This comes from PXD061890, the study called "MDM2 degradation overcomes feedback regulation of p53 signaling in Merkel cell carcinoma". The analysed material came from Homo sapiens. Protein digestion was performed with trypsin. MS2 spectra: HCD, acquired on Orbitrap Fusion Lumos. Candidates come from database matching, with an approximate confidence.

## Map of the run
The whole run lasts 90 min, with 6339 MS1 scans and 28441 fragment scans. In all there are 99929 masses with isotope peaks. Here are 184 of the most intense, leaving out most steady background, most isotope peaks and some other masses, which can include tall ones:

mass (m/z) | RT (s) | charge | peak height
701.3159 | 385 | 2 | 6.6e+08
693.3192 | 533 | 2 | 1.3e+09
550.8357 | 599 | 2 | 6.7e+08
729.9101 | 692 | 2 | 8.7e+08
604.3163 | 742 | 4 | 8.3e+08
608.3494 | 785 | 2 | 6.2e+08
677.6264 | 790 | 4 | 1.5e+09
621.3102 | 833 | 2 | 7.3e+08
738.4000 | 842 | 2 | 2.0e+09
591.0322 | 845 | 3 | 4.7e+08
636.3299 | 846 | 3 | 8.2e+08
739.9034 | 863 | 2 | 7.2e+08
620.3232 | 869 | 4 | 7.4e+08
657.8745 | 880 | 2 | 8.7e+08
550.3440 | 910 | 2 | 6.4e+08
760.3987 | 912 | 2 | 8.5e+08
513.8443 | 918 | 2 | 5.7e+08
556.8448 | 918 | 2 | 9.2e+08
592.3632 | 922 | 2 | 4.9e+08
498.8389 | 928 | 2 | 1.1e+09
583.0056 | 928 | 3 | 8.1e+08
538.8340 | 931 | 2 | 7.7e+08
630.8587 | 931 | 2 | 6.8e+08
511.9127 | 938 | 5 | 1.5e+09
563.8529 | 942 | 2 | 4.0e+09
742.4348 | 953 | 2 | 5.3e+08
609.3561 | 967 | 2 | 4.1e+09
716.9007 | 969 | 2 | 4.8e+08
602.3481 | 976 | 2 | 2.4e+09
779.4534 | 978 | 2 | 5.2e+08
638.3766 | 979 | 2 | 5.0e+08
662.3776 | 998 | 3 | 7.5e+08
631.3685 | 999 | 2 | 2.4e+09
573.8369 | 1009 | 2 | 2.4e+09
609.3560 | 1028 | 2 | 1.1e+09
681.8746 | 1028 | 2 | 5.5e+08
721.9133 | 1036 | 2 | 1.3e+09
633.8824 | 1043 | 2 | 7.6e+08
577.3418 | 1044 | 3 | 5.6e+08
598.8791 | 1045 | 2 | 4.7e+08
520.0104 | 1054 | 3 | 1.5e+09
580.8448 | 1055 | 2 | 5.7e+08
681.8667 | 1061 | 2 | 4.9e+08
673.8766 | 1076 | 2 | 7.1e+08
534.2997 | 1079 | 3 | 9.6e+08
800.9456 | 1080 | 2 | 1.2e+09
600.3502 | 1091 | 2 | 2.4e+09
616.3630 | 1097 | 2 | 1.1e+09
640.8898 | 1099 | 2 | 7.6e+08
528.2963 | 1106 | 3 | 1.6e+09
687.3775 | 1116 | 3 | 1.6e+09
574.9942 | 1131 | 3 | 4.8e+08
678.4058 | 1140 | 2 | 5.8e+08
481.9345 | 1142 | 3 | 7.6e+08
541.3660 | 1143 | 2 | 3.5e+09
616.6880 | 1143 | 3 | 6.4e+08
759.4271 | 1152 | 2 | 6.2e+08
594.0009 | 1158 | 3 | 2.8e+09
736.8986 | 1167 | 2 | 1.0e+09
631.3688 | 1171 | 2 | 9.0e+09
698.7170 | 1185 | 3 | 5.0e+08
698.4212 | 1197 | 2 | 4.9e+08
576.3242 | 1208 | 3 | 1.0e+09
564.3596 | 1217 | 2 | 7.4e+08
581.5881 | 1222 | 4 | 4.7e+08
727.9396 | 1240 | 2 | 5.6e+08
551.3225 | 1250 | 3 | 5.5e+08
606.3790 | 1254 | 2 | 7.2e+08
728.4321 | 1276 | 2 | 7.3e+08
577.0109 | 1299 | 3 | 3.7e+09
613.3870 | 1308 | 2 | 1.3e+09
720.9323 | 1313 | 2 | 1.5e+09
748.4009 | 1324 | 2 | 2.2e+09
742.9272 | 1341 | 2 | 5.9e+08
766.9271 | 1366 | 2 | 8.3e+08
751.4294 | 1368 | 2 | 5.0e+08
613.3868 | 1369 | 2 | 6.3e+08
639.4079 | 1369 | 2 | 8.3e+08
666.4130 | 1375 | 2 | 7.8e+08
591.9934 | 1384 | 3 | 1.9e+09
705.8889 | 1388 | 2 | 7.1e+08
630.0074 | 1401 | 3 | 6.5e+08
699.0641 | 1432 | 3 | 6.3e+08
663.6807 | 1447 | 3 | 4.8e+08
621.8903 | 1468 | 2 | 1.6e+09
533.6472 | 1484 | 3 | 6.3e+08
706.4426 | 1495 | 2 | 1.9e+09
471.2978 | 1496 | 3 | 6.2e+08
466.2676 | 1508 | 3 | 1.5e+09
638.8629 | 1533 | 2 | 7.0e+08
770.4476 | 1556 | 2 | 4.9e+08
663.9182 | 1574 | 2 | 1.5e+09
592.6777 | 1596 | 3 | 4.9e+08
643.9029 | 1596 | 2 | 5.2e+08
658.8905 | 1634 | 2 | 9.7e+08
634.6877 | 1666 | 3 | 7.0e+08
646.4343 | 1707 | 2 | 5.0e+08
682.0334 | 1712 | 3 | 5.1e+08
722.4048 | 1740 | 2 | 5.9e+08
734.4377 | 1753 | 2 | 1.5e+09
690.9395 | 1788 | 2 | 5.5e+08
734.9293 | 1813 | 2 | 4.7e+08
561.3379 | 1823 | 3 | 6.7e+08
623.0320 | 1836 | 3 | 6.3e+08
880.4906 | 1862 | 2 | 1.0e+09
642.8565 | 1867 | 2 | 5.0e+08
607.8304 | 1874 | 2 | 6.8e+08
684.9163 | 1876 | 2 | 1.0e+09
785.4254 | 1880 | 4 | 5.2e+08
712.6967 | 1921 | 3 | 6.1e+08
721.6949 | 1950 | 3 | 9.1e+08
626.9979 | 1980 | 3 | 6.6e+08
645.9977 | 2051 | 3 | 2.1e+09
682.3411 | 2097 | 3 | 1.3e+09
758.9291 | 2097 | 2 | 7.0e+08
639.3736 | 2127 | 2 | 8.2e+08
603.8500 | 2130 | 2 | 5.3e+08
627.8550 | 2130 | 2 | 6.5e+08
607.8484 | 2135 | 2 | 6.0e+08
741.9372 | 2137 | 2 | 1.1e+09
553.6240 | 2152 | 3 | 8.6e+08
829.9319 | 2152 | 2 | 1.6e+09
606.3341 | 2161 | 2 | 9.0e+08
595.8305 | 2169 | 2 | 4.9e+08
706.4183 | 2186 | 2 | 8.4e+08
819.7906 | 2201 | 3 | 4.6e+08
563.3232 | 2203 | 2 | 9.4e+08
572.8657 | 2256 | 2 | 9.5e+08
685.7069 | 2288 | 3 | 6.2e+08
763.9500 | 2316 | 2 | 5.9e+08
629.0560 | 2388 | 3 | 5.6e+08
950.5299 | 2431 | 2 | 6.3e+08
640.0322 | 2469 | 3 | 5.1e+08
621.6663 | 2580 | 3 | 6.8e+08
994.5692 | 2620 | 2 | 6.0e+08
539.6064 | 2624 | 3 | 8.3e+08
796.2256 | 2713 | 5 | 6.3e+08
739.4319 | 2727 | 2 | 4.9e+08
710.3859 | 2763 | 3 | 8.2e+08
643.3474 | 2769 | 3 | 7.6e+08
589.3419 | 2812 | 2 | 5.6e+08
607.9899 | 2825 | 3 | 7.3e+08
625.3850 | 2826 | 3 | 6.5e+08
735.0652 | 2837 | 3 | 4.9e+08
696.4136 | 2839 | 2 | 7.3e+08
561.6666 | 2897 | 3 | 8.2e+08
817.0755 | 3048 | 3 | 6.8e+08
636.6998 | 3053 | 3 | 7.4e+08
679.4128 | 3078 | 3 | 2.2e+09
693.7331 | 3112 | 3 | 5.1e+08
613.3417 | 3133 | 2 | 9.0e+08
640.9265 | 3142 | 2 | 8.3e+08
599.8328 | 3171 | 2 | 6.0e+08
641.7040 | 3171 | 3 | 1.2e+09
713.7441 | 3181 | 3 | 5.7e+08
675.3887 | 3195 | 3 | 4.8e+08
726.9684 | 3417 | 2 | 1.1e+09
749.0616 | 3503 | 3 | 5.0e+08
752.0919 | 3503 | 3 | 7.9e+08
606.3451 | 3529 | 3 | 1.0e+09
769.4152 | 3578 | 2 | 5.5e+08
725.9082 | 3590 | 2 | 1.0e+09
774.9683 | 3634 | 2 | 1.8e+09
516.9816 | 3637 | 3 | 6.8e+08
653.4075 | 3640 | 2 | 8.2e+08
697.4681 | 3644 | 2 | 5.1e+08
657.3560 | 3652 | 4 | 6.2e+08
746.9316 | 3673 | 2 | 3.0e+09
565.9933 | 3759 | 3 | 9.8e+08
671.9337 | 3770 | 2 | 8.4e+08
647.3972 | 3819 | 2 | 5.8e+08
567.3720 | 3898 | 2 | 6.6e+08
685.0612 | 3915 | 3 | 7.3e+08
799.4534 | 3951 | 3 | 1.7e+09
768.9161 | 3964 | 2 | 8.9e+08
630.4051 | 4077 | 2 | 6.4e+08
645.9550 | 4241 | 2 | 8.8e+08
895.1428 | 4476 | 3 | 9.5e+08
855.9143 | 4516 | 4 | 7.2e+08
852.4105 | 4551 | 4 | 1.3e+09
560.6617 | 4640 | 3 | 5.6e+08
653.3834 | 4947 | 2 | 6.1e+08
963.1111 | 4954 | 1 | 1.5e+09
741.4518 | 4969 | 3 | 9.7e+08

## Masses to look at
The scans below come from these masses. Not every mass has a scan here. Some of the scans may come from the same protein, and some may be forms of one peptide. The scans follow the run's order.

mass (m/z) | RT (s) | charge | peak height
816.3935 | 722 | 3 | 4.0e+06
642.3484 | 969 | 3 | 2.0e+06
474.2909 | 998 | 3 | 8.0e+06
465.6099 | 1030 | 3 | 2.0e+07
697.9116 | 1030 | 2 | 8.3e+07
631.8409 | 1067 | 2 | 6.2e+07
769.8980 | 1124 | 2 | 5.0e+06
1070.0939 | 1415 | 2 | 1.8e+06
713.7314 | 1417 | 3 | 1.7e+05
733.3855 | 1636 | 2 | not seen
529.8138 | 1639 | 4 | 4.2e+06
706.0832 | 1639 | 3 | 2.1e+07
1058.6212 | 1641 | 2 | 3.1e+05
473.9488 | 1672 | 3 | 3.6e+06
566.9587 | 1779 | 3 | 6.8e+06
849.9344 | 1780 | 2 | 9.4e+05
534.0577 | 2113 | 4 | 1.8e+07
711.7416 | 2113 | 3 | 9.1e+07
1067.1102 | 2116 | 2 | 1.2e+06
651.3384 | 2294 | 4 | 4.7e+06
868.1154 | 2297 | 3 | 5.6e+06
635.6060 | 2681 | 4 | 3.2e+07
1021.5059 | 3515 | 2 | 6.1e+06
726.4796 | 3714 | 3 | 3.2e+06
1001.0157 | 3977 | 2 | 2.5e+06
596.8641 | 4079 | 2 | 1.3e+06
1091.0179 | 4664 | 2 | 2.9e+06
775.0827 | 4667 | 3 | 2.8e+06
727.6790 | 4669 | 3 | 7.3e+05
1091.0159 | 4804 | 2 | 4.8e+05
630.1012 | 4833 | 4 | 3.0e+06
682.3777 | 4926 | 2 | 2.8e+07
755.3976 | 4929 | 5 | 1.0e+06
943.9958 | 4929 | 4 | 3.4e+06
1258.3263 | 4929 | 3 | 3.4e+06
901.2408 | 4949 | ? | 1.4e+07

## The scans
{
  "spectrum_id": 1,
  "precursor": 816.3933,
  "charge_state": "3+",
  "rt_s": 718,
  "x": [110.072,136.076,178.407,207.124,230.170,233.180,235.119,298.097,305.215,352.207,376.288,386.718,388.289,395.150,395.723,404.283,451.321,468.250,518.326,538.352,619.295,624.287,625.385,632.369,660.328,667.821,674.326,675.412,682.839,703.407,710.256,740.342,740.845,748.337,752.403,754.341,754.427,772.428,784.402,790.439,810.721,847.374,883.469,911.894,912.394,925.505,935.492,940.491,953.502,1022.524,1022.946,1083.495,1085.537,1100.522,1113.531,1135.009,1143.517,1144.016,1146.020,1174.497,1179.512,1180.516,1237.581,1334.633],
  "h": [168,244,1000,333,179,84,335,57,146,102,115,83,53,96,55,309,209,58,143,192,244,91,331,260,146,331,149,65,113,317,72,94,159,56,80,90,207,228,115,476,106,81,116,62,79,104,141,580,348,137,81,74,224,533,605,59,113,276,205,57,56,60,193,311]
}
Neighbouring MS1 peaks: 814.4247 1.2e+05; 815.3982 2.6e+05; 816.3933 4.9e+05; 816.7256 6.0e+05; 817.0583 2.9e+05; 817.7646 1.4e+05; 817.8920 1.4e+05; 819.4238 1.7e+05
Hits: {"(+304.21)-VNNASYC(+57.02)PHC(+57.02)GEESSK(+304.21)": 0.99}
Protein: Histone-lysine N-methyltransferase EHMT1 (EHMT1, Q9H9B1)
Fragment matches: 451.321 y1, 538.352 y2, 625.385 y3, 754.427 y4, 883.469 y5, 940.491 y6, 1100.522 y7, 1237.581 y8, 619.295 y8++, 1334.633 y9, 667.821 y9++, 404.283 b1, 518.326 b2, 632.369 b3, 703.407 b4, 790.439 b5, 953.502 b6, 1113.531 b7, 674.326 b9++, 754.341 b10++, 847.374 b12++, 911.894 b13++, 1083.495 y7-NH3, 772.428 b5-H2O, 935.492 b6-H2O, 376.288 a1, 675.412 a4, 925.505 a6, 1085.537 a7, 810.721 precursor-NH3+++, 207.124 int(PH-CO), 235.119 int(PH), 298.097 int(HC(+57.02)), 395.150 int(C(+57.02)PH), 710.256 int(PHC(+57.02)GEE), 110.072 imm H, 136.076 imm Y, 305.215 cleaved tag, 912.394 b13++ 13C

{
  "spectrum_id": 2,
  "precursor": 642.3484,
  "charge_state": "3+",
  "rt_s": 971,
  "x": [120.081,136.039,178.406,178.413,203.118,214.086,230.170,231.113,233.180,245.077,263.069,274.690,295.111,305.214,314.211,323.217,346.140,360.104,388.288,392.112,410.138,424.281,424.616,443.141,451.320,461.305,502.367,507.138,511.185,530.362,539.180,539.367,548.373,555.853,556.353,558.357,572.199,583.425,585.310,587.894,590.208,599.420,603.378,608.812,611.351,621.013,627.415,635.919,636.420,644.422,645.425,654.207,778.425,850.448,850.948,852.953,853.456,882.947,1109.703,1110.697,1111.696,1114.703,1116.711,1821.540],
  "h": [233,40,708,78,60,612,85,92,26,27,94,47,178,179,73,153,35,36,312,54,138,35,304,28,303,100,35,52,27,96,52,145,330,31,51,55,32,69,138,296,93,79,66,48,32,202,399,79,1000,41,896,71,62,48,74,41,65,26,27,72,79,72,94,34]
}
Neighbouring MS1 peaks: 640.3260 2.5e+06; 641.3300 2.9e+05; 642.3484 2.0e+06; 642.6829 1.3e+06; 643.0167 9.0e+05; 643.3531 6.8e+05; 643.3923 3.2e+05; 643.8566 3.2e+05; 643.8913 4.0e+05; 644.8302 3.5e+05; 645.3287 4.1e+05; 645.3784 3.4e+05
Hits: {"FM(+15.99)DEDPPK(+304.21)PPK(+304.21)": 0.99}
Protein: Histone-lysine N-methyltransferase 2B (KMT2B, Q9UMN6)
Fragment matches: 451.320 y1, 548.373 y2, 274.690 y2++, 645.425 y3, 323.217 y3++, 539.367 y4++, 587.894 y5++, 636.420 y6++, 295.111 b2, 410.138 b3, 539.180 b4, 654.207 b5, 530.362 y2-H2O, 627.415 y3-H2O, 231.113 b2-CH4SO, 346.140 b3-CH4SO, 590.208 b5-CH4SO, 511.185 a4, 621.013 precursor-CH4SO+++, 245.077 int(DE), 263.069 int(M(+15.99)D), 360.104 int(DED), 392.112 int(M(+15.99)DE), 507.138 int(M(+15.99)DED), 120.081 imm F, 305.214 cleaved tag

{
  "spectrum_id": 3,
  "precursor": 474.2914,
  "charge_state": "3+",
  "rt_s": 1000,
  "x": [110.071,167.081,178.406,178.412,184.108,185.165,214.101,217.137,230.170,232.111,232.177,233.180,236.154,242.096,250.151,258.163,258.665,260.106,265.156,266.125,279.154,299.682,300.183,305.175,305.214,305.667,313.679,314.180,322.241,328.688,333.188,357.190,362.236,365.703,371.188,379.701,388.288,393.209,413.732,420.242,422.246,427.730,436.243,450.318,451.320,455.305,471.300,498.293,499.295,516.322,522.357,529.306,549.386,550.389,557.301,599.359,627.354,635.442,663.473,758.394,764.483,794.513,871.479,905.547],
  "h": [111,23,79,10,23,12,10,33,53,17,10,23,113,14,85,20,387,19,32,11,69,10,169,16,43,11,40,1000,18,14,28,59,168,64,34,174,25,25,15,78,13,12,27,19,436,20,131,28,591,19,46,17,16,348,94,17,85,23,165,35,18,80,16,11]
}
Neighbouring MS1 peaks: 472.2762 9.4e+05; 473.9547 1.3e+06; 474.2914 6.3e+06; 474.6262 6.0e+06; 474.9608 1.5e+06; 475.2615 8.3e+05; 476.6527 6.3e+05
Hits: {"(+304.21)-GHQMLVK(+304.21)": 0.99}
Protein: Calcium homeostasis endoplasmic reticulum protein (CHERP, Q8IWX8)
Fragment matches: 451.320 y1, 550.389 y2, 663.473 y3, 794.513 y4, 362.236 b1, 499.295 b2, 250.151 b2++, 627.354 b3, 314.180 b3++, 758.394 b4, 379.701 b4++, 871.479 b5, 436.243 b5++, 905.547 y5-NH3, 305.175 b3-H2O++, 305.667 b3-NH3++, 371.188 b4-NH3++, 427.730 b5-NH3++, 471.300 a2, 599.359 a3, 232.111 int(QM-CO), 260.106 int(QM), 266.125 int(HQ), 110.071 imm H, 305.214 cleaved tag

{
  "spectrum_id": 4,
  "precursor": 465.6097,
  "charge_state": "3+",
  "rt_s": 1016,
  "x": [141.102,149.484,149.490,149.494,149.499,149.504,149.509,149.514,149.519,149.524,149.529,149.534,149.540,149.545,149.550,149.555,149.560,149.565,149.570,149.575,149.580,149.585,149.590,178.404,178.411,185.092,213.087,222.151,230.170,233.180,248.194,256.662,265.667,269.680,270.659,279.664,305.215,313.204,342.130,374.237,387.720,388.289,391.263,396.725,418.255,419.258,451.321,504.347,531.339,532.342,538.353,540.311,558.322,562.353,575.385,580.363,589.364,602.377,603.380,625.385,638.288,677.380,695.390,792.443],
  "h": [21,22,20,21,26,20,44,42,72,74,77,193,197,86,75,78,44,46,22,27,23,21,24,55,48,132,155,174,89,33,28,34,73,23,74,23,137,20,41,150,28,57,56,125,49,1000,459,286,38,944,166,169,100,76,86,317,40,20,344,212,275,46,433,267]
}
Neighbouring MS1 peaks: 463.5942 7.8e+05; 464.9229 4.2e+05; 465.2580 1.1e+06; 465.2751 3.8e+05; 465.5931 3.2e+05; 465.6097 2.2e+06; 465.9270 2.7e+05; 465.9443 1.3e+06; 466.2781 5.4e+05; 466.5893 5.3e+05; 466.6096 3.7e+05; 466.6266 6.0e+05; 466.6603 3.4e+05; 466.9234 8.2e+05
Hits: {"(+304.21)-NLAPDEK(+304.21)": 0.99}
Protein: Luc7-like protein 3 (LUC7L3, O95232)
Fragment matches: 451.321 y1, 580.363 y2, 695.390 y3, 792.443 y4, 396.725 y4++, 419.258 b1, 532.342 b2, 603.380 b3, 562.353 y2-H2O, 677.380 y3-H2O, 387.720 y4-H2O++, 391.263 a1, 504.347 a2, 575.385 a3, 185.092 int(PD-CO), 213.087 int(PD), 342.130 int(PDE), 305.215 cleaved tag

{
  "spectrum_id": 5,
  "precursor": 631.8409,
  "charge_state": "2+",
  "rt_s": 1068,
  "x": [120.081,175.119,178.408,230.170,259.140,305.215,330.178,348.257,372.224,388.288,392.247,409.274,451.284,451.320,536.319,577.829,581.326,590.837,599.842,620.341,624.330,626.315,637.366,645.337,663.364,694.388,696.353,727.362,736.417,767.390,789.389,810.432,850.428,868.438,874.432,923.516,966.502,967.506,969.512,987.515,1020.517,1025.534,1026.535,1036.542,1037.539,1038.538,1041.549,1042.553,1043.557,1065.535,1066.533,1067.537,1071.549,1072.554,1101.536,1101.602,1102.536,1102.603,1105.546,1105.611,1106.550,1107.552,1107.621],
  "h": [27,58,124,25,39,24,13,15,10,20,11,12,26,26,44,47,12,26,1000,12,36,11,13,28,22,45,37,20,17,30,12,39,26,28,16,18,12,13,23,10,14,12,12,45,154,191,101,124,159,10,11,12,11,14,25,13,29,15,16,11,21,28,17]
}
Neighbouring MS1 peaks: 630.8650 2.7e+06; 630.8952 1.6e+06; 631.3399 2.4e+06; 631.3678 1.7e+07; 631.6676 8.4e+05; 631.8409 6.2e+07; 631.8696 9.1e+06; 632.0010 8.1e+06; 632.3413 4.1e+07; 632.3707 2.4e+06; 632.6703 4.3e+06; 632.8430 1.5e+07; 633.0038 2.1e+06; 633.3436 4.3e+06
Hits: {"(+304.21)-SSM(+15.99)TFLTR": 0.90}
Protein: RNA-splicing ligase RtcB homolog (RTCB, Q9Y3I0)
Fragment matches: 175.119 y1, 536.319 y4, 637.366 y5, 392.247 b1, 626.315 b3, 727.362 b4, 874.432 b5, 987.515 b6, 259.140 y2-NH3, 372.224 y3-NH3, 620.341 y5-NH3, 663.364 b4-CH4SO, 810.432 b5-CH4SO, 923.516 b6-CH4SO, 969.512 b6-H2O, 451.284 a2, 599.842 precursor-CH4SO++, 120.081 imm F, 305.215 cleaved tag

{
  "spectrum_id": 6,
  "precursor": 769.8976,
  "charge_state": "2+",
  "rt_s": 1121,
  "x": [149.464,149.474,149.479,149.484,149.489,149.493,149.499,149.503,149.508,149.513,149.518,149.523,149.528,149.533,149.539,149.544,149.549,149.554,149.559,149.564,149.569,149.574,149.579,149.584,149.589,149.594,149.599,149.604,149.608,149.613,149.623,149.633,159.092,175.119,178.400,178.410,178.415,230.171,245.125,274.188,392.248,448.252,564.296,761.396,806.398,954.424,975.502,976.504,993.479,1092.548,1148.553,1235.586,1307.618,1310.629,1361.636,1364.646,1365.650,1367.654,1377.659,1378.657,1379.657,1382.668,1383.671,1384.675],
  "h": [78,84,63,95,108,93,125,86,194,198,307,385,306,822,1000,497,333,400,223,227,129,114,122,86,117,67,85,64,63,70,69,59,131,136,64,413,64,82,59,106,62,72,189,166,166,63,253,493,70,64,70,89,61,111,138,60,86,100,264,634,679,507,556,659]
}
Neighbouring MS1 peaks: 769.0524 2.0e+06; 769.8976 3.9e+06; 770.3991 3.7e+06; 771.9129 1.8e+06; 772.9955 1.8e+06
Hits: {"(+304.21)-SGDQNWVSVSR": 0.90}
Protein: Bromodomain-containing protein 8 (BRD8, Q9H0E9)
Fragment matches: 175.119 y1, 448.252 y4, 975.502 y8, 392.248 b1, 564.296 b3, 806.398 b5, 245.125 y2-NH3, 159.092 imm W

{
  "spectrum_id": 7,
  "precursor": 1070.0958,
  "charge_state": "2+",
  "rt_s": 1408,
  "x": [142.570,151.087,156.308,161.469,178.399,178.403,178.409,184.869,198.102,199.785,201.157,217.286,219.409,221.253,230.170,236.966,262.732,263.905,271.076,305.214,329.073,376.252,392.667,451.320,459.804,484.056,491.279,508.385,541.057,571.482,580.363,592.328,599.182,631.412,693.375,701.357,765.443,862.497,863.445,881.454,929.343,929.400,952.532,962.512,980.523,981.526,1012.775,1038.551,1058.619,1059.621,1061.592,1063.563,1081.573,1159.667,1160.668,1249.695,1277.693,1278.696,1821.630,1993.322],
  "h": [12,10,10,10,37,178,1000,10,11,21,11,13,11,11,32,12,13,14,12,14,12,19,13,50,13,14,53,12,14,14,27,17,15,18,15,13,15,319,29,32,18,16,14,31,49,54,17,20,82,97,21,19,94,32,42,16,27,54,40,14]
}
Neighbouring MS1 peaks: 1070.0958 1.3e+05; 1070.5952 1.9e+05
Hits: {"(+304.21)-ADTTSTVTPVPGQEK(+304.21)": 0.99}
Protein: Histone-lysine N-methyltransferase EHMT1 (EHMT1, Q9H9B1)
Fragment matches: 451.320 y1, 580.363 y2, 765.443 y4, 862.497 y5, 1058.619 y7, 1159.667 y8, 376.252 b1, 491.279 b2, 592.328 b3, 693.375 b4, 881.454 b6, 980.523 b7, 1081.573 b8, 1277.693 b10, 863.445 b6-H2O, 962.512 b7-H2O, 1063.563 b8-H2O, 952.532 a7, 1249.695 a10, 305.214 cleaved tag, 981.526 b7 13C, 1059.621 y7 13C, 1160.668 y8 13C

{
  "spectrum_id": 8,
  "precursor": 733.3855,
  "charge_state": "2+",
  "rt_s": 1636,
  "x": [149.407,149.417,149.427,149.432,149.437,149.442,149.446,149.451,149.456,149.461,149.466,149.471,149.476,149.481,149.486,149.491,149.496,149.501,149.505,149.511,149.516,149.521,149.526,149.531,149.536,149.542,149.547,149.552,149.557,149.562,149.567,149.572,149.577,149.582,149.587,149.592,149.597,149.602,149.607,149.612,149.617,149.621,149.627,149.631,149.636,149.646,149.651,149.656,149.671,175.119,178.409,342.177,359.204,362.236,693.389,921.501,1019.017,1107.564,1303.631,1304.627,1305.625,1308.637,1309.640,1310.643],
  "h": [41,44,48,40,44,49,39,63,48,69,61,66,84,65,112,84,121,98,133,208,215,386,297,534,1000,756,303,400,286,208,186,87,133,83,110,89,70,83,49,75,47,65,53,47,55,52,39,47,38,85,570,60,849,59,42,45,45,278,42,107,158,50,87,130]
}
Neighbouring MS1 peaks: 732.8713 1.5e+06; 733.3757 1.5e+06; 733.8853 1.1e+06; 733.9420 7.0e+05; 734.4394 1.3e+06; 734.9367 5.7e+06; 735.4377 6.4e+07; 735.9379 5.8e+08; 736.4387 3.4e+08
Hits: {"(+304.21)-GPFSVEADPSR": 0.90}
Protein: Beta-1,3-N-acetylglucosaminyltransferase lunatic fringe (LFNG, Q8NES3)
Fragment matches: 175.119 y1, 359.204 y3, 362.236 b1, 693.389 b4, 921.501 b6, 1107.564 b8, 342.177 y3-NH3

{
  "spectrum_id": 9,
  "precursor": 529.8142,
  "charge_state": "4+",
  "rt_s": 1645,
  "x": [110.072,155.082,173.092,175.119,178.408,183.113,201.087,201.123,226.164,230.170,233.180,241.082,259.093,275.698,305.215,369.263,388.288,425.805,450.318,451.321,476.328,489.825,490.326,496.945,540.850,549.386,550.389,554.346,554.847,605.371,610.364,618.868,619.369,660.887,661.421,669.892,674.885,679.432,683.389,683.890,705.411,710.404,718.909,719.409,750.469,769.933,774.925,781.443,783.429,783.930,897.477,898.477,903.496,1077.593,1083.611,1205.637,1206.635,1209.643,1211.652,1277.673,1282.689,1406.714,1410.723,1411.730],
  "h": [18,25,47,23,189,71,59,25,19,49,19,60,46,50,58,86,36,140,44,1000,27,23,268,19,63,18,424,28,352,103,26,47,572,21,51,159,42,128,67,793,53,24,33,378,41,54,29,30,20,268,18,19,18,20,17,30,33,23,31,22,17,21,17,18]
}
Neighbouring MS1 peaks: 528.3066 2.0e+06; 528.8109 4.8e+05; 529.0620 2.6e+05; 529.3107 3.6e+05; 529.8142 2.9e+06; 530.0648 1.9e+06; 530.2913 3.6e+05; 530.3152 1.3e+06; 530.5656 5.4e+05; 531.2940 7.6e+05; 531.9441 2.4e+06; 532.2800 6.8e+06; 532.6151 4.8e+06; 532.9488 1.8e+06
Hits: {"(+304.21)-K(+304.21)LEEEEAEVK(+304.21)": 0.99}
Protein: Bromodomain-containing protein 8 (BRD8, Q9H0E9)
Fragment matches: 451.321 y1, 226.164 y1++, 550.389 y2, 275.698 y2++, 679.432 y3, 750.469 y4, 369.263 b1++, 425.805 b2++, 490.326 b3++, 554.847 b4++, 619.369 b5++, 683.890 b6++, 719.409 b7++, 783.930 b8++, 661.421 y3-H2O, 610.364 b5-H2O++, 674.885 b6-H2O++, 710.404 b7-H2O++, 774.925 b8-H2O++, 173.092 int(EA-CO), 201.087 int(EA), 241.082 int(EE-H2O), 259.093 int(EE), 305.215 cleaved tag

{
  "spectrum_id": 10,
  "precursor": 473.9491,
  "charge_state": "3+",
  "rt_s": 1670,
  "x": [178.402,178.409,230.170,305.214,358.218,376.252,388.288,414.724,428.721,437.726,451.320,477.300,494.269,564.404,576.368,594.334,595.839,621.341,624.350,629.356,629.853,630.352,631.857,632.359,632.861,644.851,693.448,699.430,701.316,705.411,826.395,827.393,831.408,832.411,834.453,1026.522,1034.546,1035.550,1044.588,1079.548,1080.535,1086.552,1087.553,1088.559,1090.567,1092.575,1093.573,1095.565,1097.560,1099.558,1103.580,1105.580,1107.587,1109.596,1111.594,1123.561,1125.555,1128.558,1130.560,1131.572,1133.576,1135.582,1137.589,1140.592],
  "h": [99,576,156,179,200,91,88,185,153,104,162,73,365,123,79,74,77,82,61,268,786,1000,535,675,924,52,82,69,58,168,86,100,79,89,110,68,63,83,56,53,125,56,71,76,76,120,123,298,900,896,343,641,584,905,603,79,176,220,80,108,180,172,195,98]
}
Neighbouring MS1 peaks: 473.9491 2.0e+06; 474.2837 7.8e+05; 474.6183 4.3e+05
Hits: {"(+304.21)-ATVEELK(+304.21) + a sodium ion in place of a proton (+21.982 Da) (site open)": 0.20, "(+304.21)-ATVEEIK(+304.21) plus a sodium ion in place of a proton (+21.982 Da), site not determined": 0.20}
The sequence fits with Ile and with Leu.
Protein: Luc7-like protein 3 (LUC7L3, O95232) (or a close relative), if the peptide is right
Fragment matches under the best match: 451.320 y1, 564.404 y2, 358.218 y3++, 1044.588 y6, 376.252 b1, 477.300 b2, 576.368 b3, 705.411 b4, 305.214 cleaved tag

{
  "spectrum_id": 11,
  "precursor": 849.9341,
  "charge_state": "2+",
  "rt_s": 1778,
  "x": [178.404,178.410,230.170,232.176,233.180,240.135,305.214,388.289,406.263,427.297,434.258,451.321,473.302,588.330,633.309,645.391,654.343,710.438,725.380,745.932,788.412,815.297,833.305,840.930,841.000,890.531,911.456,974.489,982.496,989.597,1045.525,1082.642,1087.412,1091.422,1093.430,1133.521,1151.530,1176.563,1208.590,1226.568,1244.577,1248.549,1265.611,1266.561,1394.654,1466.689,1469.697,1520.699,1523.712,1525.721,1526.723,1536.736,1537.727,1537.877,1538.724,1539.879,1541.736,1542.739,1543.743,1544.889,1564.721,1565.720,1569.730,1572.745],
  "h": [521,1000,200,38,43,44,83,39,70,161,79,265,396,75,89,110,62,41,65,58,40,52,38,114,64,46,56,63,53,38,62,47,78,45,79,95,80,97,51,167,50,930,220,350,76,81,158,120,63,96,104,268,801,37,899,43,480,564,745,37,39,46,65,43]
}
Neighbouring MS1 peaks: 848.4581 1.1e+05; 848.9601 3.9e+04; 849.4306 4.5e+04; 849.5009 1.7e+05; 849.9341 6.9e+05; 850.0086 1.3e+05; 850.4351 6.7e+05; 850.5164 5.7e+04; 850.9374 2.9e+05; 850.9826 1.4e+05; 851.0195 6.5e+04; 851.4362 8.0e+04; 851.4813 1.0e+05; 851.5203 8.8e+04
Hits: {"(+304.21)-EGYAWAEDK(+304.21) plus a sodium ion in place of a proton (+21.982 Da), site not determined": 0.90}
Protein: RNA-splicing ligase RtcB homolog (RTCB, Q9Y3I0)
Fragment matches: 451.321 y1, 788.412 y4, 974.489 y5, 1045.525 y6, 1208.590 y7, 1265.611 y8, 633.309 y8++, 434.258 b1, 654.343 b3, 725.380 b4, 911.456 b5, 982.496 b6, 1133.521 b7, 1248.549 b8, 406.263 a1, 840.930 precursor-H2O++, 305.214 cleaved tag

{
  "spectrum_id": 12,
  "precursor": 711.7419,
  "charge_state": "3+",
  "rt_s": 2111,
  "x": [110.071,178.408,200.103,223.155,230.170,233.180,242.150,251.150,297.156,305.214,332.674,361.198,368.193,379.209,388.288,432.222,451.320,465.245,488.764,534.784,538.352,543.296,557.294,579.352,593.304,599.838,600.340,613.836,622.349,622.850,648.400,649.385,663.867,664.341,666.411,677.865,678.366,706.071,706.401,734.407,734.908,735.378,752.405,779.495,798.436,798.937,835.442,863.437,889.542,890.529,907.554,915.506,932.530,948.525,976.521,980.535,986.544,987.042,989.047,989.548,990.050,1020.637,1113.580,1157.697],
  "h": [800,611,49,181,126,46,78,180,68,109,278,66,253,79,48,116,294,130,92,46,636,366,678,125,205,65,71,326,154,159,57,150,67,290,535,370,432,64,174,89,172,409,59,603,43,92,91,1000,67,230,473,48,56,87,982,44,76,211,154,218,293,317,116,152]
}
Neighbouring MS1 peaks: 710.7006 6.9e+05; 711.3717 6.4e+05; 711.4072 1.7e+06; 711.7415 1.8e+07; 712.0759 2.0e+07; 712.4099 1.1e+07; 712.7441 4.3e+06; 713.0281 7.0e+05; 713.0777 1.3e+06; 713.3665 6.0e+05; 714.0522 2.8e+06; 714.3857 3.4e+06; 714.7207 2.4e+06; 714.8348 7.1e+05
Hits: {"(+304.21)-C(+57.02)QAAQLHLQLQSK(+304.21)": 0.99}
Protein: Alpha-soluble NSF attachment protein (NAPA, P54920)
Fragment matches: 451.320 y1, 538.352 y2, 666.411 y3, 779.495 y4, 907.554 y5, 1020.637 y6, 1157.697 y7, 579.352 y7++, 465.245 b1, 593.304 b2, 664.341 b3, 735.378 b4, 863.437 b5, 976.521 b6, 1113.580 b7, 557.294 b7++, 613.836 b8++, 677.865 b9++, 734.407 b10++, 798.436 b11++, 648.400 y3-H2O, 649.385 y3-NH3, 889.542 y5-H2O, 890.529 y5-NH3, 835.442 a5, 948.525 a6, 706.071 precursor-NH3+++, 200.103 int(QA), 223.155 int(LH-CO), 242.150 int(QL), 251.150 int(LH), 379.209 int(QLH), 110.071 imm H, 305.214 cleaved tag, 678.366 b9++ 13C

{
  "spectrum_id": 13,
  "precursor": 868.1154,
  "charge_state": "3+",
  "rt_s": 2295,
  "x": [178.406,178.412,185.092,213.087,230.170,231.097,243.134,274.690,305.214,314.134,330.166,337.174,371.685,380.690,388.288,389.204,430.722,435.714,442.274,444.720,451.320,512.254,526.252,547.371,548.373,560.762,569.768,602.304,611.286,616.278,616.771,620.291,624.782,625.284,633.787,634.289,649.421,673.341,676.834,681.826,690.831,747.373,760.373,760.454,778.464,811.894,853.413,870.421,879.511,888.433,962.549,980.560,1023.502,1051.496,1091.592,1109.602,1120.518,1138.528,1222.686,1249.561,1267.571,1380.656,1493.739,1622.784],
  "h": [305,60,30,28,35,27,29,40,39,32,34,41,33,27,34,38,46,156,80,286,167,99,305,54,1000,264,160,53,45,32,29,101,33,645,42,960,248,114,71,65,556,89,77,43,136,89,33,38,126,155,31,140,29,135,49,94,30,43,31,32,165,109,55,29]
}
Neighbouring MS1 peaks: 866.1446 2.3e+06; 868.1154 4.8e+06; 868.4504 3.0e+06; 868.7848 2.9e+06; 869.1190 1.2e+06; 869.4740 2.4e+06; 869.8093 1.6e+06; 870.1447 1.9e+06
Hits: {"(+304.21)-HC(+57.02)ASQYSELLETTETPK(+304.21)": 0.99}
Protein: Bromodomain-containing protein 8 (BRD8, Q9H0E9)
Fragment matches: 451.320 y1, 548.373 y2, 274.690 y2++, 649.421 y3, 778.464 y4, 879.511 y5, 980.560 y6, 1109.602 y7, 1222.686 y8, 442.274 b1, 602.304 b2, 673.341 b3, 337.174 b3++, 760.373 b4, 380.690 b4++, 888.433 b5, 444.720 b5++, 1051.496 b6, 526.252 b6++, 1138.528 b7, 569.768 b7++, 1267.571 b8, 634.289 b8++, 1380.656 b9, 690.831 b9++, 1493.739 b10, 747.373 b10++, 1622.784 b11, 811.894 b11++, 760.454 y4-H2O, 962.549 y6-H2O, 1091.592 y7-H2O, 371.685 b4-H2O++, 870.421 b5-H2O, 435.714 b5-H2O++, 1120.518 b7-H2O, 560.762 b7-H2O++, 1249.561 b8-H2O, 625.284 b8-H2O++, 681.826 b9-H2O++, 853.413 b12-H2O++, 1023.502 a6, 213.087 int(ET-H2O), 231.097 int(ET), 243.134 int(EL), 330.166 int(SEL), 305.214 cleaved tag

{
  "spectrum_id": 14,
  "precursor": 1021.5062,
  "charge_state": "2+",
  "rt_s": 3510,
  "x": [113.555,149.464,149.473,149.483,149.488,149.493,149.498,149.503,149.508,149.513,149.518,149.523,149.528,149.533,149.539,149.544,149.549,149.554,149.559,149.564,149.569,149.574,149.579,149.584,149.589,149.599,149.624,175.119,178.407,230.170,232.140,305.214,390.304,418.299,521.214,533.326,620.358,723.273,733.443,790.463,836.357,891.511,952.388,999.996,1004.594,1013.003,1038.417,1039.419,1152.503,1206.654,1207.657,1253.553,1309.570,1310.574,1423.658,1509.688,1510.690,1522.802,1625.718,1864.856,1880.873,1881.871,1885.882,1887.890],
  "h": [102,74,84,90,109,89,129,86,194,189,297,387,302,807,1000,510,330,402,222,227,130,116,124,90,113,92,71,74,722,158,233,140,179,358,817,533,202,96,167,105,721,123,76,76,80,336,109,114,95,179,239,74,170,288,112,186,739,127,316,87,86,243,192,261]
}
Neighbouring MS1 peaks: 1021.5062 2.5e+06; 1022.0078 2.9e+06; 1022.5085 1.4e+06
Hits: {"(+304.21)-IDSLGTLSDLSDC(+57.02)EGR": 0.99}
Protein: Histone-lysine N-methyltransferase 2B (KMT2B, Q9UMN6)
Fragment matches: 175.119 y1, 232.140 y2, 521.214 y4, 723.273 y6, 836.357 y7, 1038.417 y9, 1309.570 y12, 1509.688 y14, 418.299 b1, 533.326 b2, 620.358 b3, 733.443 b4, 790.463 b5, 891.511 b6, 1004.594 b7, 1206.654 b9, 390.304 a1, 305.214 cleaved tag, 1039.419 y9 13C, 1207.657 b9 13C

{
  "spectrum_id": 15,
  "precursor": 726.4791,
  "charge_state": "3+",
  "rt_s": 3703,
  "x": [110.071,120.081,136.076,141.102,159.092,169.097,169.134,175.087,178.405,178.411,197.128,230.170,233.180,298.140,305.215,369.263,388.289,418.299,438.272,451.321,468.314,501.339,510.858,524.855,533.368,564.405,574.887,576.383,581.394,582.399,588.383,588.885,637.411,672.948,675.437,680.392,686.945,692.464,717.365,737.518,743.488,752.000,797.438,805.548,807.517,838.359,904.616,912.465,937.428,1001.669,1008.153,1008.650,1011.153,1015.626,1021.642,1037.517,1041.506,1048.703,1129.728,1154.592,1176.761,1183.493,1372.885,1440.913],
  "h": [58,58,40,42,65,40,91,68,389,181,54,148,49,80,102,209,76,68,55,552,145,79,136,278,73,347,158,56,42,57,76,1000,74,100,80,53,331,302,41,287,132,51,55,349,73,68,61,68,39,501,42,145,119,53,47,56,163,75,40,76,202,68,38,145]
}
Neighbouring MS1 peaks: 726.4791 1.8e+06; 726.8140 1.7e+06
Hits: {"(+304.21)-K(+304.21)PTLQPVLQLK(+304.21)": 0.99}
Protein: Histone-lysine N-methyltransferase 2B (KMT2B, Q9UMN6)
Fragment matches: 451.321 y1, 564.405 y2, 692.464 y3, 805.548 y4, 904.616 y5, 1001.669 y6, 501.339 y6++, 1129.728 y7, 1440.913 y10, 737.518 b1, 369.263 b1++, 468.314 b3++, 1048.703 b4, 524.855 b4++, 1176.761 b5, 588.885 b5++, 637.411 b6++, 1372.885 b7, 686.945 b7++, 743.488 b8++, 807.517 b9++, 675.437 y3-NH3, 169.134 int(PV-CO), 197.128 int(PV), 438.272 int(LQPV), 305.215 cleaved tag

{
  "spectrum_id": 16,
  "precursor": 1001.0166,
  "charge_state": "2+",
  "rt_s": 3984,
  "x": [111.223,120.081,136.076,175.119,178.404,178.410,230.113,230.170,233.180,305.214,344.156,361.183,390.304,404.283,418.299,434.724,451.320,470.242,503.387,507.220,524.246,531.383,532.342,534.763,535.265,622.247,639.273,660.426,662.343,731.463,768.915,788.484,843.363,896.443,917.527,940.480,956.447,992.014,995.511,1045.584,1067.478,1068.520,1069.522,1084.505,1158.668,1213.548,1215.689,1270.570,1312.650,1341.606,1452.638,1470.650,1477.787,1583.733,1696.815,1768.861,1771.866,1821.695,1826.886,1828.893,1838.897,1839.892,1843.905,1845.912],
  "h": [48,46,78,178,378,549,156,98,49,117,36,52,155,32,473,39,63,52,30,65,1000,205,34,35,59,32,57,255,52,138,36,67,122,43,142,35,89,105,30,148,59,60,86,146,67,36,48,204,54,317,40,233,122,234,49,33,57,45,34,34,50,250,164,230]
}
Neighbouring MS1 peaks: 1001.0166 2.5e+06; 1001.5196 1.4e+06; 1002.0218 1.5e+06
Hits: {"(+304.21)-LIEAGEQLGFDYGER": 0.99}
Protein: Histone-lysine N-methyltransferase EHMT1 (EHMT1, Q9H9B1)
Fragment matches: 175.119 y1, 361.183 y3, 524.246 y4, 639.273 y5, 843.363 y7, 956.447 y8, 1084.505 y9, 1213.548 y10, 1270.570 y11, 1341.606 y12, 1470.650 y13, 1583.733 y14, 418.299 b1, 531.383 b2, 660.426 b3, 731.463 b4, 788.484 b5, 917.527 b6, 1045.584 b7, 1158.668 b8, 1215.689 b9, 1477.787 b11, 344.156 y3-NH3, 507.220 y4-NH3, 622.247 y5-NH3, 1067.478 y9-NH3, 1452.638 y13-H2O, 390.304 a1, 503.387 a2, 992.014 precursor-H2O++, 120.081 imm F, 136.076 imm Y, 305.214 cleaved tag

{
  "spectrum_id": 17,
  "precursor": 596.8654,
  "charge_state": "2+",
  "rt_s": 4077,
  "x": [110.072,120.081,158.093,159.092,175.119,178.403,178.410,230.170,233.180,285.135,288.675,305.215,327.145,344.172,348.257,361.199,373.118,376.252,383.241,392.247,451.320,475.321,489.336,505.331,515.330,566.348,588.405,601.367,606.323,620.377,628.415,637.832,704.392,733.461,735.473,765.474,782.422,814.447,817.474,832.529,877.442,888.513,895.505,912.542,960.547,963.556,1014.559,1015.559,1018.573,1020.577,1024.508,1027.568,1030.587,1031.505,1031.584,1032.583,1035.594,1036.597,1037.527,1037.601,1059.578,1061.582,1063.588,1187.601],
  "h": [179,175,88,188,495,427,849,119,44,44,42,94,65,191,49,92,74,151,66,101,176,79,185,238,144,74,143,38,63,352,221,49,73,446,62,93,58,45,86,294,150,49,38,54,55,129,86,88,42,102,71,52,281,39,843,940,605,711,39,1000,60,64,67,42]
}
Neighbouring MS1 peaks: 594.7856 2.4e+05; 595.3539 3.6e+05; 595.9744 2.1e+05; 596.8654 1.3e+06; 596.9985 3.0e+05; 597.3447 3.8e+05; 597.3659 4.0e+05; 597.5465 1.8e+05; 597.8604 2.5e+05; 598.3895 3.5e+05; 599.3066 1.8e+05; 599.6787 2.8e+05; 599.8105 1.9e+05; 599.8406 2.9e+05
Hits: {"(+304.21)-AIMLVWR": 0.99}
Protein: Bromodomain-containing protein 8 (BRD8, Q9H0E9)
Fragment matches: 175.119 y1, 361.199 y2, 704.392 y5, 817.474 y6, 376.252 b1, 489.336 b2, 620.377 b3, 733.461 b4, 832.529 b5, 158.093 y1-NH3, 344.172 y2-NH3, 348.257 a1, 159.092 imm W, 305.215 cleaved tag

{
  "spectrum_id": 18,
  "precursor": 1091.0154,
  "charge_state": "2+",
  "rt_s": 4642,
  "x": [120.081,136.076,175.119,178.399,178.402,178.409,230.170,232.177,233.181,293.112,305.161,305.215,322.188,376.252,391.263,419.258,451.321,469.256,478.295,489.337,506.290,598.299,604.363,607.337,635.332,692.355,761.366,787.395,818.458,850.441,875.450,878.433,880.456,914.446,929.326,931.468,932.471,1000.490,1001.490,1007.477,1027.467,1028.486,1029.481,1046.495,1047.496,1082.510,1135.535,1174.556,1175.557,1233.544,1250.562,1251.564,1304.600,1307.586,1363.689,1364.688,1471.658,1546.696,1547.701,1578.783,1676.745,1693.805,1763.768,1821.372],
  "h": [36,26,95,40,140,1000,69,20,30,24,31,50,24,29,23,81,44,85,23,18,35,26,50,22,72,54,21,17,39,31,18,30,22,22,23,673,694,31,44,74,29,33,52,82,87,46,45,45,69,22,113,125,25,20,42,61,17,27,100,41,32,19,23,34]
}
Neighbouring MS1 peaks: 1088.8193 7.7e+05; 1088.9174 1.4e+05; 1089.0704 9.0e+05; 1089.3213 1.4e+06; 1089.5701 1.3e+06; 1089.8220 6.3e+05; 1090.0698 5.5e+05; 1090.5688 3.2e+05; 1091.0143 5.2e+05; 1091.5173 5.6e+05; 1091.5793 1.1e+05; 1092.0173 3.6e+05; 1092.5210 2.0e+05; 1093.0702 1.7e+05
Hits: {"(+304.21)-NSEGWEQN(+0.98)GLYEFFR": 0.99}
Protein: Calcium homeostasis endoplasmic reticulum protein (CHERP, Q8IWX8)
Fragment matches: 175.119 y1, 322.188 y2, 469.256 y3, 598.299 y4, 761.366 y5, 931.468 y7, 1046.495 y8, 1174.556 y9, 1546.696 y12, 419.258 b1, 506.290 b2, 635.332 b3, 692.355 b4, 878.433 b5, 1007.477 b6, 1135.535 b7, 1250.562 b8, 1307.586 b9, 305.161 y2-NH3, 914.446 y7-NH3, 1028.486 y8-H2O, 1471.658 y11-H2O, 1233.544 b8-NH3, 391.263 a1, 478.295 a2, 607.337 a3, 850.441 a5, 1082.510 precursor-NH3++, 120.081 imm F, 136.076 imm Y, 305.215 cleaved tag, 932.471 y7 13C, 1047.496 y8 13C, 1251.564 b8 13C

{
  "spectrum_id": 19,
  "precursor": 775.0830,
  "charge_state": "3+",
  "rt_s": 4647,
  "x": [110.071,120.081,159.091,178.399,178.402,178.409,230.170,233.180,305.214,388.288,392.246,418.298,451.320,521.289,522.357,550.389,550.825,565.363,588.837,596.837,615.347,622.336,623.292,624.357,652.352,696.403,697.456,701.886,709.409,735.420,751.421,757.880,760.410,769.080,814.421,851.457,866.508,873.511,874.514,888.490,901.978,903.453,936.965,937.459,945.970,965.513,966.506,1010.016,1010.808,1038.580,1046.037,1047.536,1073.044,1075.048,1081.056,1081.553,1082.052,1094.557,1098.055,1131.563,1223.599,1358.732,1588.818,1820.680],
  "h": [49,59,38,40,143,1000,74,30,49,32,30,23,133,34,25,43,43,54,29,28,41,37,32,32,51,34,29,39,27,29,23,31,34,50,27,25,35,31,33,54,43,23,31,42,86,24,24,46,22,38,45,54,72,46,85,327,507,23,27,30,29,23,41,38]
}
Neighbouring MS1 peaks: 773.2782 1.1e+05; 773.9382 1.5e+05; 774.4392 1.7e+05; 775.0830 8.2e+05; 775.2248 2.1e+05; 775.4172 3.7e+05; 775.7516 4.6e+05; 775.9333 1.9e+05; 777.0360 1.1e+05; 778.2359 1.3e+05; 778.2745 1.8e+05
Hits: no confident match

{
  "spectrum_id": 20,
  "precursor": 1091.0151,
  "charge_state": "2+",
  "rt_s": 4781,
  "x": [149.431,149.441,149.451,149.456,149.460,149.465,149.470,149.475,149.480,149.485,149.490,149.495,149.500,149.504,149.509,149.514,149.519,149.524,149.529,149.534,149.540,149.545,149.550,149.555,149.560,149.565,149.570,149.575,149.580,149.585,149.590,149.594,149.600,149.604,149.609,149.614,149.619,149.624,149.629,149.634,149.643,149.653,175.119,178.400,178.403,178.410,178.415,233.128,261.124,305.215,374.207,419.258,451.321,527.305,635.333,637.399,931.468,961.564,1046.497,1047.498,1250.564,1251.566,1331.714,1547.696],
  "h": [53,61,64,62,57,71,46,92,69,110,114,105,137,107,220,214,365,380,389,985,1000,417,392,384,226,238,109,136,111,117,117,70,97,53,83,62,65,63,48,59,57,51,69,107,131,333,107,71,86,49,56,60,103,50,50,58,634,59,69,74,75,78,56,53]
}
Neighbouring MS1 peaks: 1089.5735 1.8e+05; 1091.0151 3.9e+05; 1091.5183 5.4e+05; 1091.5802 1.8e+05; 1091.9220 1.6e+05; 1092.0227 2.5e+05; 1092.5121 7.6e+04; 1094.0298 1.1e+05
Hits: not identified

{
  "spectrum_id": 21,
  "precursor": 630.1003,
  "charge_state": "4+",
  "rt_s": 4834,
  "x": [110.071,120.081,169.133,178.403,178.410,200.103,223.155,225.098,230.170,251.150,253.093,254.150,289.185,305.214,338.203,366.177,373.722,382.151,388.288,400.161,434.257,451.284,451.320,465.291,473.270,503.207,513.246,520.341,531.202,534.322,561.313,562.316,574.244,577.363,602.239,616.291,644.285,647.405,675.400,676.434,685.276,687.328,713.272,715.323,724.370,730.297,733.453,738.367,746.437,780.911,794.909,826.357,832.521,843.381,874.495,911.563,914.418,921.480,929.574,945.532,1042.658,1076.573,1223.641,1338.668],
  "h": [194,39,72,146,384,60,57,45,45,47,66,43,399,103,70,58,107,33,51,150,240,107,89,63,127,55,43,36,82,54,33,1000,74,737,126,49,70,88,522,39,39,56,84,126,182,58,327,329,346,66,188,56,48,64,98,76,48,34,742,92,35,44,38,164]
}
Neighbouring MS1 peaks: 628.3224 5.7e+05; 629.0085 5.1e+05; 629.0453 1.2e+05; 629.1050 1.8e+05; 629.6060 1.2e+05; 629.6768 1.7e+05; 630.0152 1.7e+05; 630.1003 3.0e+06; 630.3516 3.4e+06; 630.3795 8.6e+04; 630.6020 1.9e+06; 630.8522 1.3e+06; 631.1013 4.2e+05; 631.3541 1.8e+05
Hits: {"(+304.21)-EQLAQAMFDHIPVGVGS(-18.01)K(+304.21)": 0.90}
Protein: RNA-splicing ligase RtcB homolog (RTCB, Q9Y3I0)
Fragment matches: 451.320 y1, 520.341 y2, 577.363 y3, 289.185 y3++, 676.434 y4, 733.453 y5, 832.521 y6, 929.574 y7, 465.291 y7++, 1042.658 y8, 434.257 b1, 562.316 b2, 675.400 b3, 746.437 b4, 874.495 b5, 945.532 b6, 1076.573 b7, 1223.641 b8, 1338.668 b9, 738.367 b10++, 794.909 b11++, 921.480 b14++, 911.563 y7-H2O, 534.322 a2, 647.405 a3, 200.103 int(AQ), 223.155 int(HI-CO), 225.098 int(DH-CO), 251.150 int(HI), 253.093 int(DH), 254.150 int(PVG), 366.177 int(DHI), 400.161 int(FDH), 513.246 int(FDHI), 531.202 int(MFDH), 110.071 imm H, 120.081 imm F, 305.214 cleaved tag

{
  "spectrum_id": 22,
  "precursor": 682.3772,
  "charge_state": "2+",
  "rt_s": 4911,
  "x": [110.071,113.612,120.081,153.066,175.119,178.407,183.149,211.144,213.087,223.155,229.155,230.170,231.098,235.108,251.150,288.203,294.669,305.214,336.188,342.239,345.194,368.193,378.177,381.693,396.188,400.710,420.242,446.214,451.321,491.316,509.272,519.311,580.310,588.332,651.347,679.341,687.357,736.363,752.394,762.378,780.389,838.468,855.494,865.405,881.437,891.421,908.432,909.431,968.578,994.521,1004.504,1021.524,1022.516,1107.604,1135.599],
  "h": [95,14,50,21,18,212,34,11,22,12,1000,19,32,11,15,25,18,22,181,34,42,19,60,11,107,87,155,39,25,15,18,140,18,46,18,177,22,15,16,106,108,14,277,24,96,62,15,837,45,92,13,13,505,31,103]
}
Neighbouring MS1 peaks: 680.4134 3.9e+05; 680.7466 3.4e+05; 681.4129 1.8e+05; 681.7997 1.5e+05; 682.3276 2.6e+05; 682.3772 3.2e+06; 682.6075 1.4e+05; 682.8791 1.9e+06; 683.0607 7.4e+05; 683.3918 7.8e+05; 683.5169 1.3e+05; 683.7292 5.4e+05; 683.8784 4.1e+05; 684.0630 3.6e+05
Hits: {"(+304.21)-DVC(+57.02)TELLPL": 0.99}
Protein: Carbonyl reductase [NADPH] 1 (CBR1, P16152)
Fragment matches: 229.155 y2, 342.239 y3, 420.242 b1, 519.311 b2, 679.341 b3, 780.389 b4, 909.431 b5, 1022.516 b6, 1135.599 b7, 211.144 y2-H2O, 762.378 b4-H2O, 891.421 b5-H2O, 1004.504 b6-H2O, 491.316 a2, 651.347 a3, 752.394 a4, 881.437 a5, 994.521 a6, 1107.604 a7, 213.087 int(TE-H2O), 231.098 int(TE), 305.214 cleaved tag

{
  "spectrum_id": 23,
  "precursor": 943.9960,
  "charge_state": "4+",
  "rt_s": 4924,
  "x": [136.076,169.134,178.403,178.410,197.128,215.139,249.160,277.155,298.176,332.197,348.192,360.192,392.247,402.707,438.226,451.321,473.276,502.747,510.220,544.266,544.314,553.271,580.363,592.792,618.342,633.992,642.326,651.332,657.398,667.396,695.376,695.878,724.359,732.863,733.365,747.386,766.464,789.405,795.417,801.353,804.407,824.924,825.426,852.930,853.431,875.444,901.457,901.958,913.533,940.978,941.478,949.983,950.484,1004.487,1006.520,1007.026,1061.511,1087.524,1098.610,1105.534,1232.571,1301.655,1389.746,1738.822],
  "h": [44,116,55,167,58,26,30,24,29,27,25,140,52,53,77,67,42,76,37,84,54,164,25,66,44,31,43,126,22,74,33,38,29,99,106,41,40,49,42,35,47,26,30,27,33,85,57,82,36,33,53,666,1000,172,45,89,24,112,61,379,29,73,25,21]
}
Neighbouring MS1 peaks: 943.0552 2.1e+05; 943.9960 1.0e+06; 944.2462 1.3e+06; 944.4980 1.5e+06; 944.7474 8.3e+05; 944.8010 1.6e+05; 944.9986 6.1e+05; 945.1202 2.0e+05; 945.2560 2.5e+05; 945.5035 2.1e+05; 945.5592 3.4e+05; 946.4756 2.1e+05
Hits: {"(+304.21)-SPEEGAETPVYLALLPPDAEGPHGQFVSEK(+304.21)": 0.99}
Protein: Carbonyl reductase [NADPH] 1 (CBR1, P16152)
Fragment matches: 451.321 y1, 580.363 y2, 667.396 y3, 766.464 y4, 913.533 y5, 1098.610 y7, 1389.746 y10, 695.376 y10++, 795.417 y12++, 852.930 y13++, 901.457 y14++, 949.983 y15++, 1006.520 y16++, 392.247 b1, 618.342 b3, 747.386 b4, 804.407 b5, 875.444 b6, 1004.487 b7, 1105.534 b8, 1301.655 b10, 940.978 y15-H2O++, 941.478 y15-NH3++, 1087.524 b8-H2O, 169.134 int(PV-CO), 197.128 int(PV), 249.160 int(YL-CO), 277.155 int(YL), 298.176 int(TPV), 348.192 int(YLA), 360.192 int(PVY), 473.276 int(PVYL), 510.220 int(PPDAE), 544.314 int(PVYLA), 657.398 int(PVYLAL), 136.076 imm Y, 695.878 y10++ 13C, 853.431 y13++ 13C, 901.958 y14++ 13C, 950.484 y15++ 13C, 1007.026 y16++ 13C

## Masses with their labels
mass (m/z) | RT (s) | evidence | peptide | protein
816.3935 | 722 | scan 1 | (+304.21)-VNNASYC(+57.02)PHC(+57.02)GEESSK(+304.21) | EHMT1
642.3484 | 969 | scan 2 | FM(+15.99)DEDPPK(+304.21)PPK(+304.21) | KMT2B
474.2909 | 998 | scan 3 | (+304.21)-GHQMLVK(+304.21) | CHERP
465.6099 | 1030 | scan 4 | (+304.21)-NLAPDEK(+304.21) | LUC7L3
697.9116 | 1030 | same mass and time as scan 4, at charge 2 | (+304.21)-NLAPDEK(+304.21) | LUC7L3
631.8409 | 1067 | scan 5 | (+304.21)-SSM(+15.99)TFLTR | RTCB
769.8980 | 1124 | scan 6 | (+304.21)-SGDQNWVSVSR | BRD8
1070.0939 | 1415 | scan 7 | (+304.21)-ADTTSTVTPVPGQEK(+304.21) | EHMT1
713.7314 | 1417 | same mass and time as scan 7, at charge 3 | (+304.21)-ADTTSTVTPVPGQEK(+304.21) | EHMT1
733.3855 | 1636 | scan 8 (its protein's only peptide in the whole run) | (+304.21)-GPFSVEADPSR | LFNG (rests on one peptide)
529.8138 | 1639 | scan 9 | (+304.21)-K(+304.21)LEEEEAEVK(+304.21) | BRD8
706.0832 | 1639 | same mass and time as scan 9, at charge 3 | (+304.21)-K(+304.21)LEEEEAEVK(+304.21) | BRD8
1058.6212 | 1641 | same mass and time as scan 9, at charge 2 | (+304.21)-K(+304.21)LEEEEAEVK(+304.21) | BRD8
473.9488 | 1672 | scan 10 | (+304.21)-ATVEELK(+304.21), carrying a sodium ion in place of a proton (+21.982 Da) at an undetermined site (only a guess) | LUC7L3 (or a close relative), if the peptide is right
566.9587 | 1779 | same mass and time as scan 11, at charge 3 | (+304.21)-EGYAWAEDK(+304.21), carrying a sodium ion in place of a proton (+21.982 Da) at an undetermined site | RTCB
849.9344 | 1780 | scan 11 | (+304.21)-EGYAWAEDK(+304.21) and a sodium ion in place of a proton (+21.982 Da), position not fixed by the fragments | RTCB
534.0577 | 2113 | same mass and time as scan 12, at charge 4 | (+304.21)-C(+57.02)QAAQLHLQLQSK(+304.21) | NAPA
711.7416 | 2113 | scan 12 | (+304.21)-C(+57.02)QAAQLHLQLQSK(+304.21) | NAPA
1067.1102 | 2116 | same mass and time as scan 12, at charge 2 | (+304.21)-C(+57.02)QAAQLHLQLQSK(+304.21) | NAPA
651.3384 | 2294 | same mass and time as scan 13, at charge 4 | (+304.21)-HC(+57.02)ASQYSELLETTETPK(+304.21) | BRD8
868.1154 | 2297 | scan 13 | (+304.21)-HC(+57.02)ASQYSELLETTETPK(+304.21) | BRD8
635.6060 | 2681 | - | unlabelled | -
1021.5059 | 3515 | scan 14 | (+304.21)-IDSLGTLSDLSDC(+57.02)EGR | KMT2B
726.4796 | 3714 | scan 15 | (+304.21)-K(+304.21)PTLQPVLQLK(+304.21) | KMT2B
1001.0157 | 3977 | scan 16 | (+304.21)-LIEAGEQLGFDYGER | EHMT1
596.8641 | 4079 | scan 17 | (+304.21)-AIMLVWR | BRD8
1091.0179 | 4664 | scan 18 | (+304.21)-NSEGWEQN(+0.98)GLYEFFR | CHERP
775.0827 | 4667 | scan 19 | unlabelled | -
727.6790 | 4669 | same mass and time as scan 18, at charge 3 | (+304.21)-NSEGWEQN(+0.98)GLYEFFR | CHERP
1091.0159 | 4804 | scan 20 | unlabelled | -
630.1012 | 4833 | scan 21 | (+304.21)-EQLAQAMFDHIPVGVGS(-18.01)K(+304.21) | RTCB
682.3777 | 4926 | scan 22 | (+304.21)-DVC(+57.02)TELLPL | CBR1
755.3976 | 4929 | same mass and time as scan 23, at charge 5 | (+304.21)-SPEEGAETPVYLALLPPDAEGPHGQFVSEK(+304.21) | CBR1
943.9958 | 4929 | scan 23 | (+304.21)-SPEEGAETPVYLALLPPDAEGPHGQFVSEK(+304.21) | CBR1
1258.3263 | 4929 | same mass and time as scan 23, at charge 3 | (+304.21)-SPEEGAETPVYLALLPPDAEGPHGQFVSEK(+304.21) | CBR1
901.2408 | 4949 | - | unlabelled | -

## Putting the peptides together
- Scans 1, 7 and 16: 3 peptides of Histone-lysine N-methyltransferase EHMT1 (EHMT1, Q9H9B1). These scans cover residues 621-636, 645-659 and 1231-1245 of its 1298 residues.
- Scans 2, 14 and 15: 3 peptides of Histone-lysine N-methyltransferase 2B (KMT2B, Q9UMN6). These scans cover residues 546-556, 1126-1136 and 1737-1752 of its 2715 residues.
- Scans 3 and 18: 2 peptides of Calcium homeostasis endoplasmic reticulum protein (CHERP, Q8IWX8). These scans cover residues 704-718 and 845-851 of its 916 residues.
- Scans 5, 11 and 21: 3 peptides of RNA-splicing ligase RtcB homolog (RTCB, Q9Y3I0). These scans cover residues 141-158, 182-190 and 322-329 of its 505 residues.
- Scans 6, 9, 13 and 17: 4 peptides of Bromodomain-containing protein 8 (BRD8, Q9H0E9). These scans cover residues 34-44, 63-79, 150-159 and 715-721 of its 1235 residues.
- Scans 22 and 23: 2 peptides of Carbonyl reductase [NADPH] 1 (CBR1, P16152). These scans cover residues 120-128 and 243-272 of its 277 residues.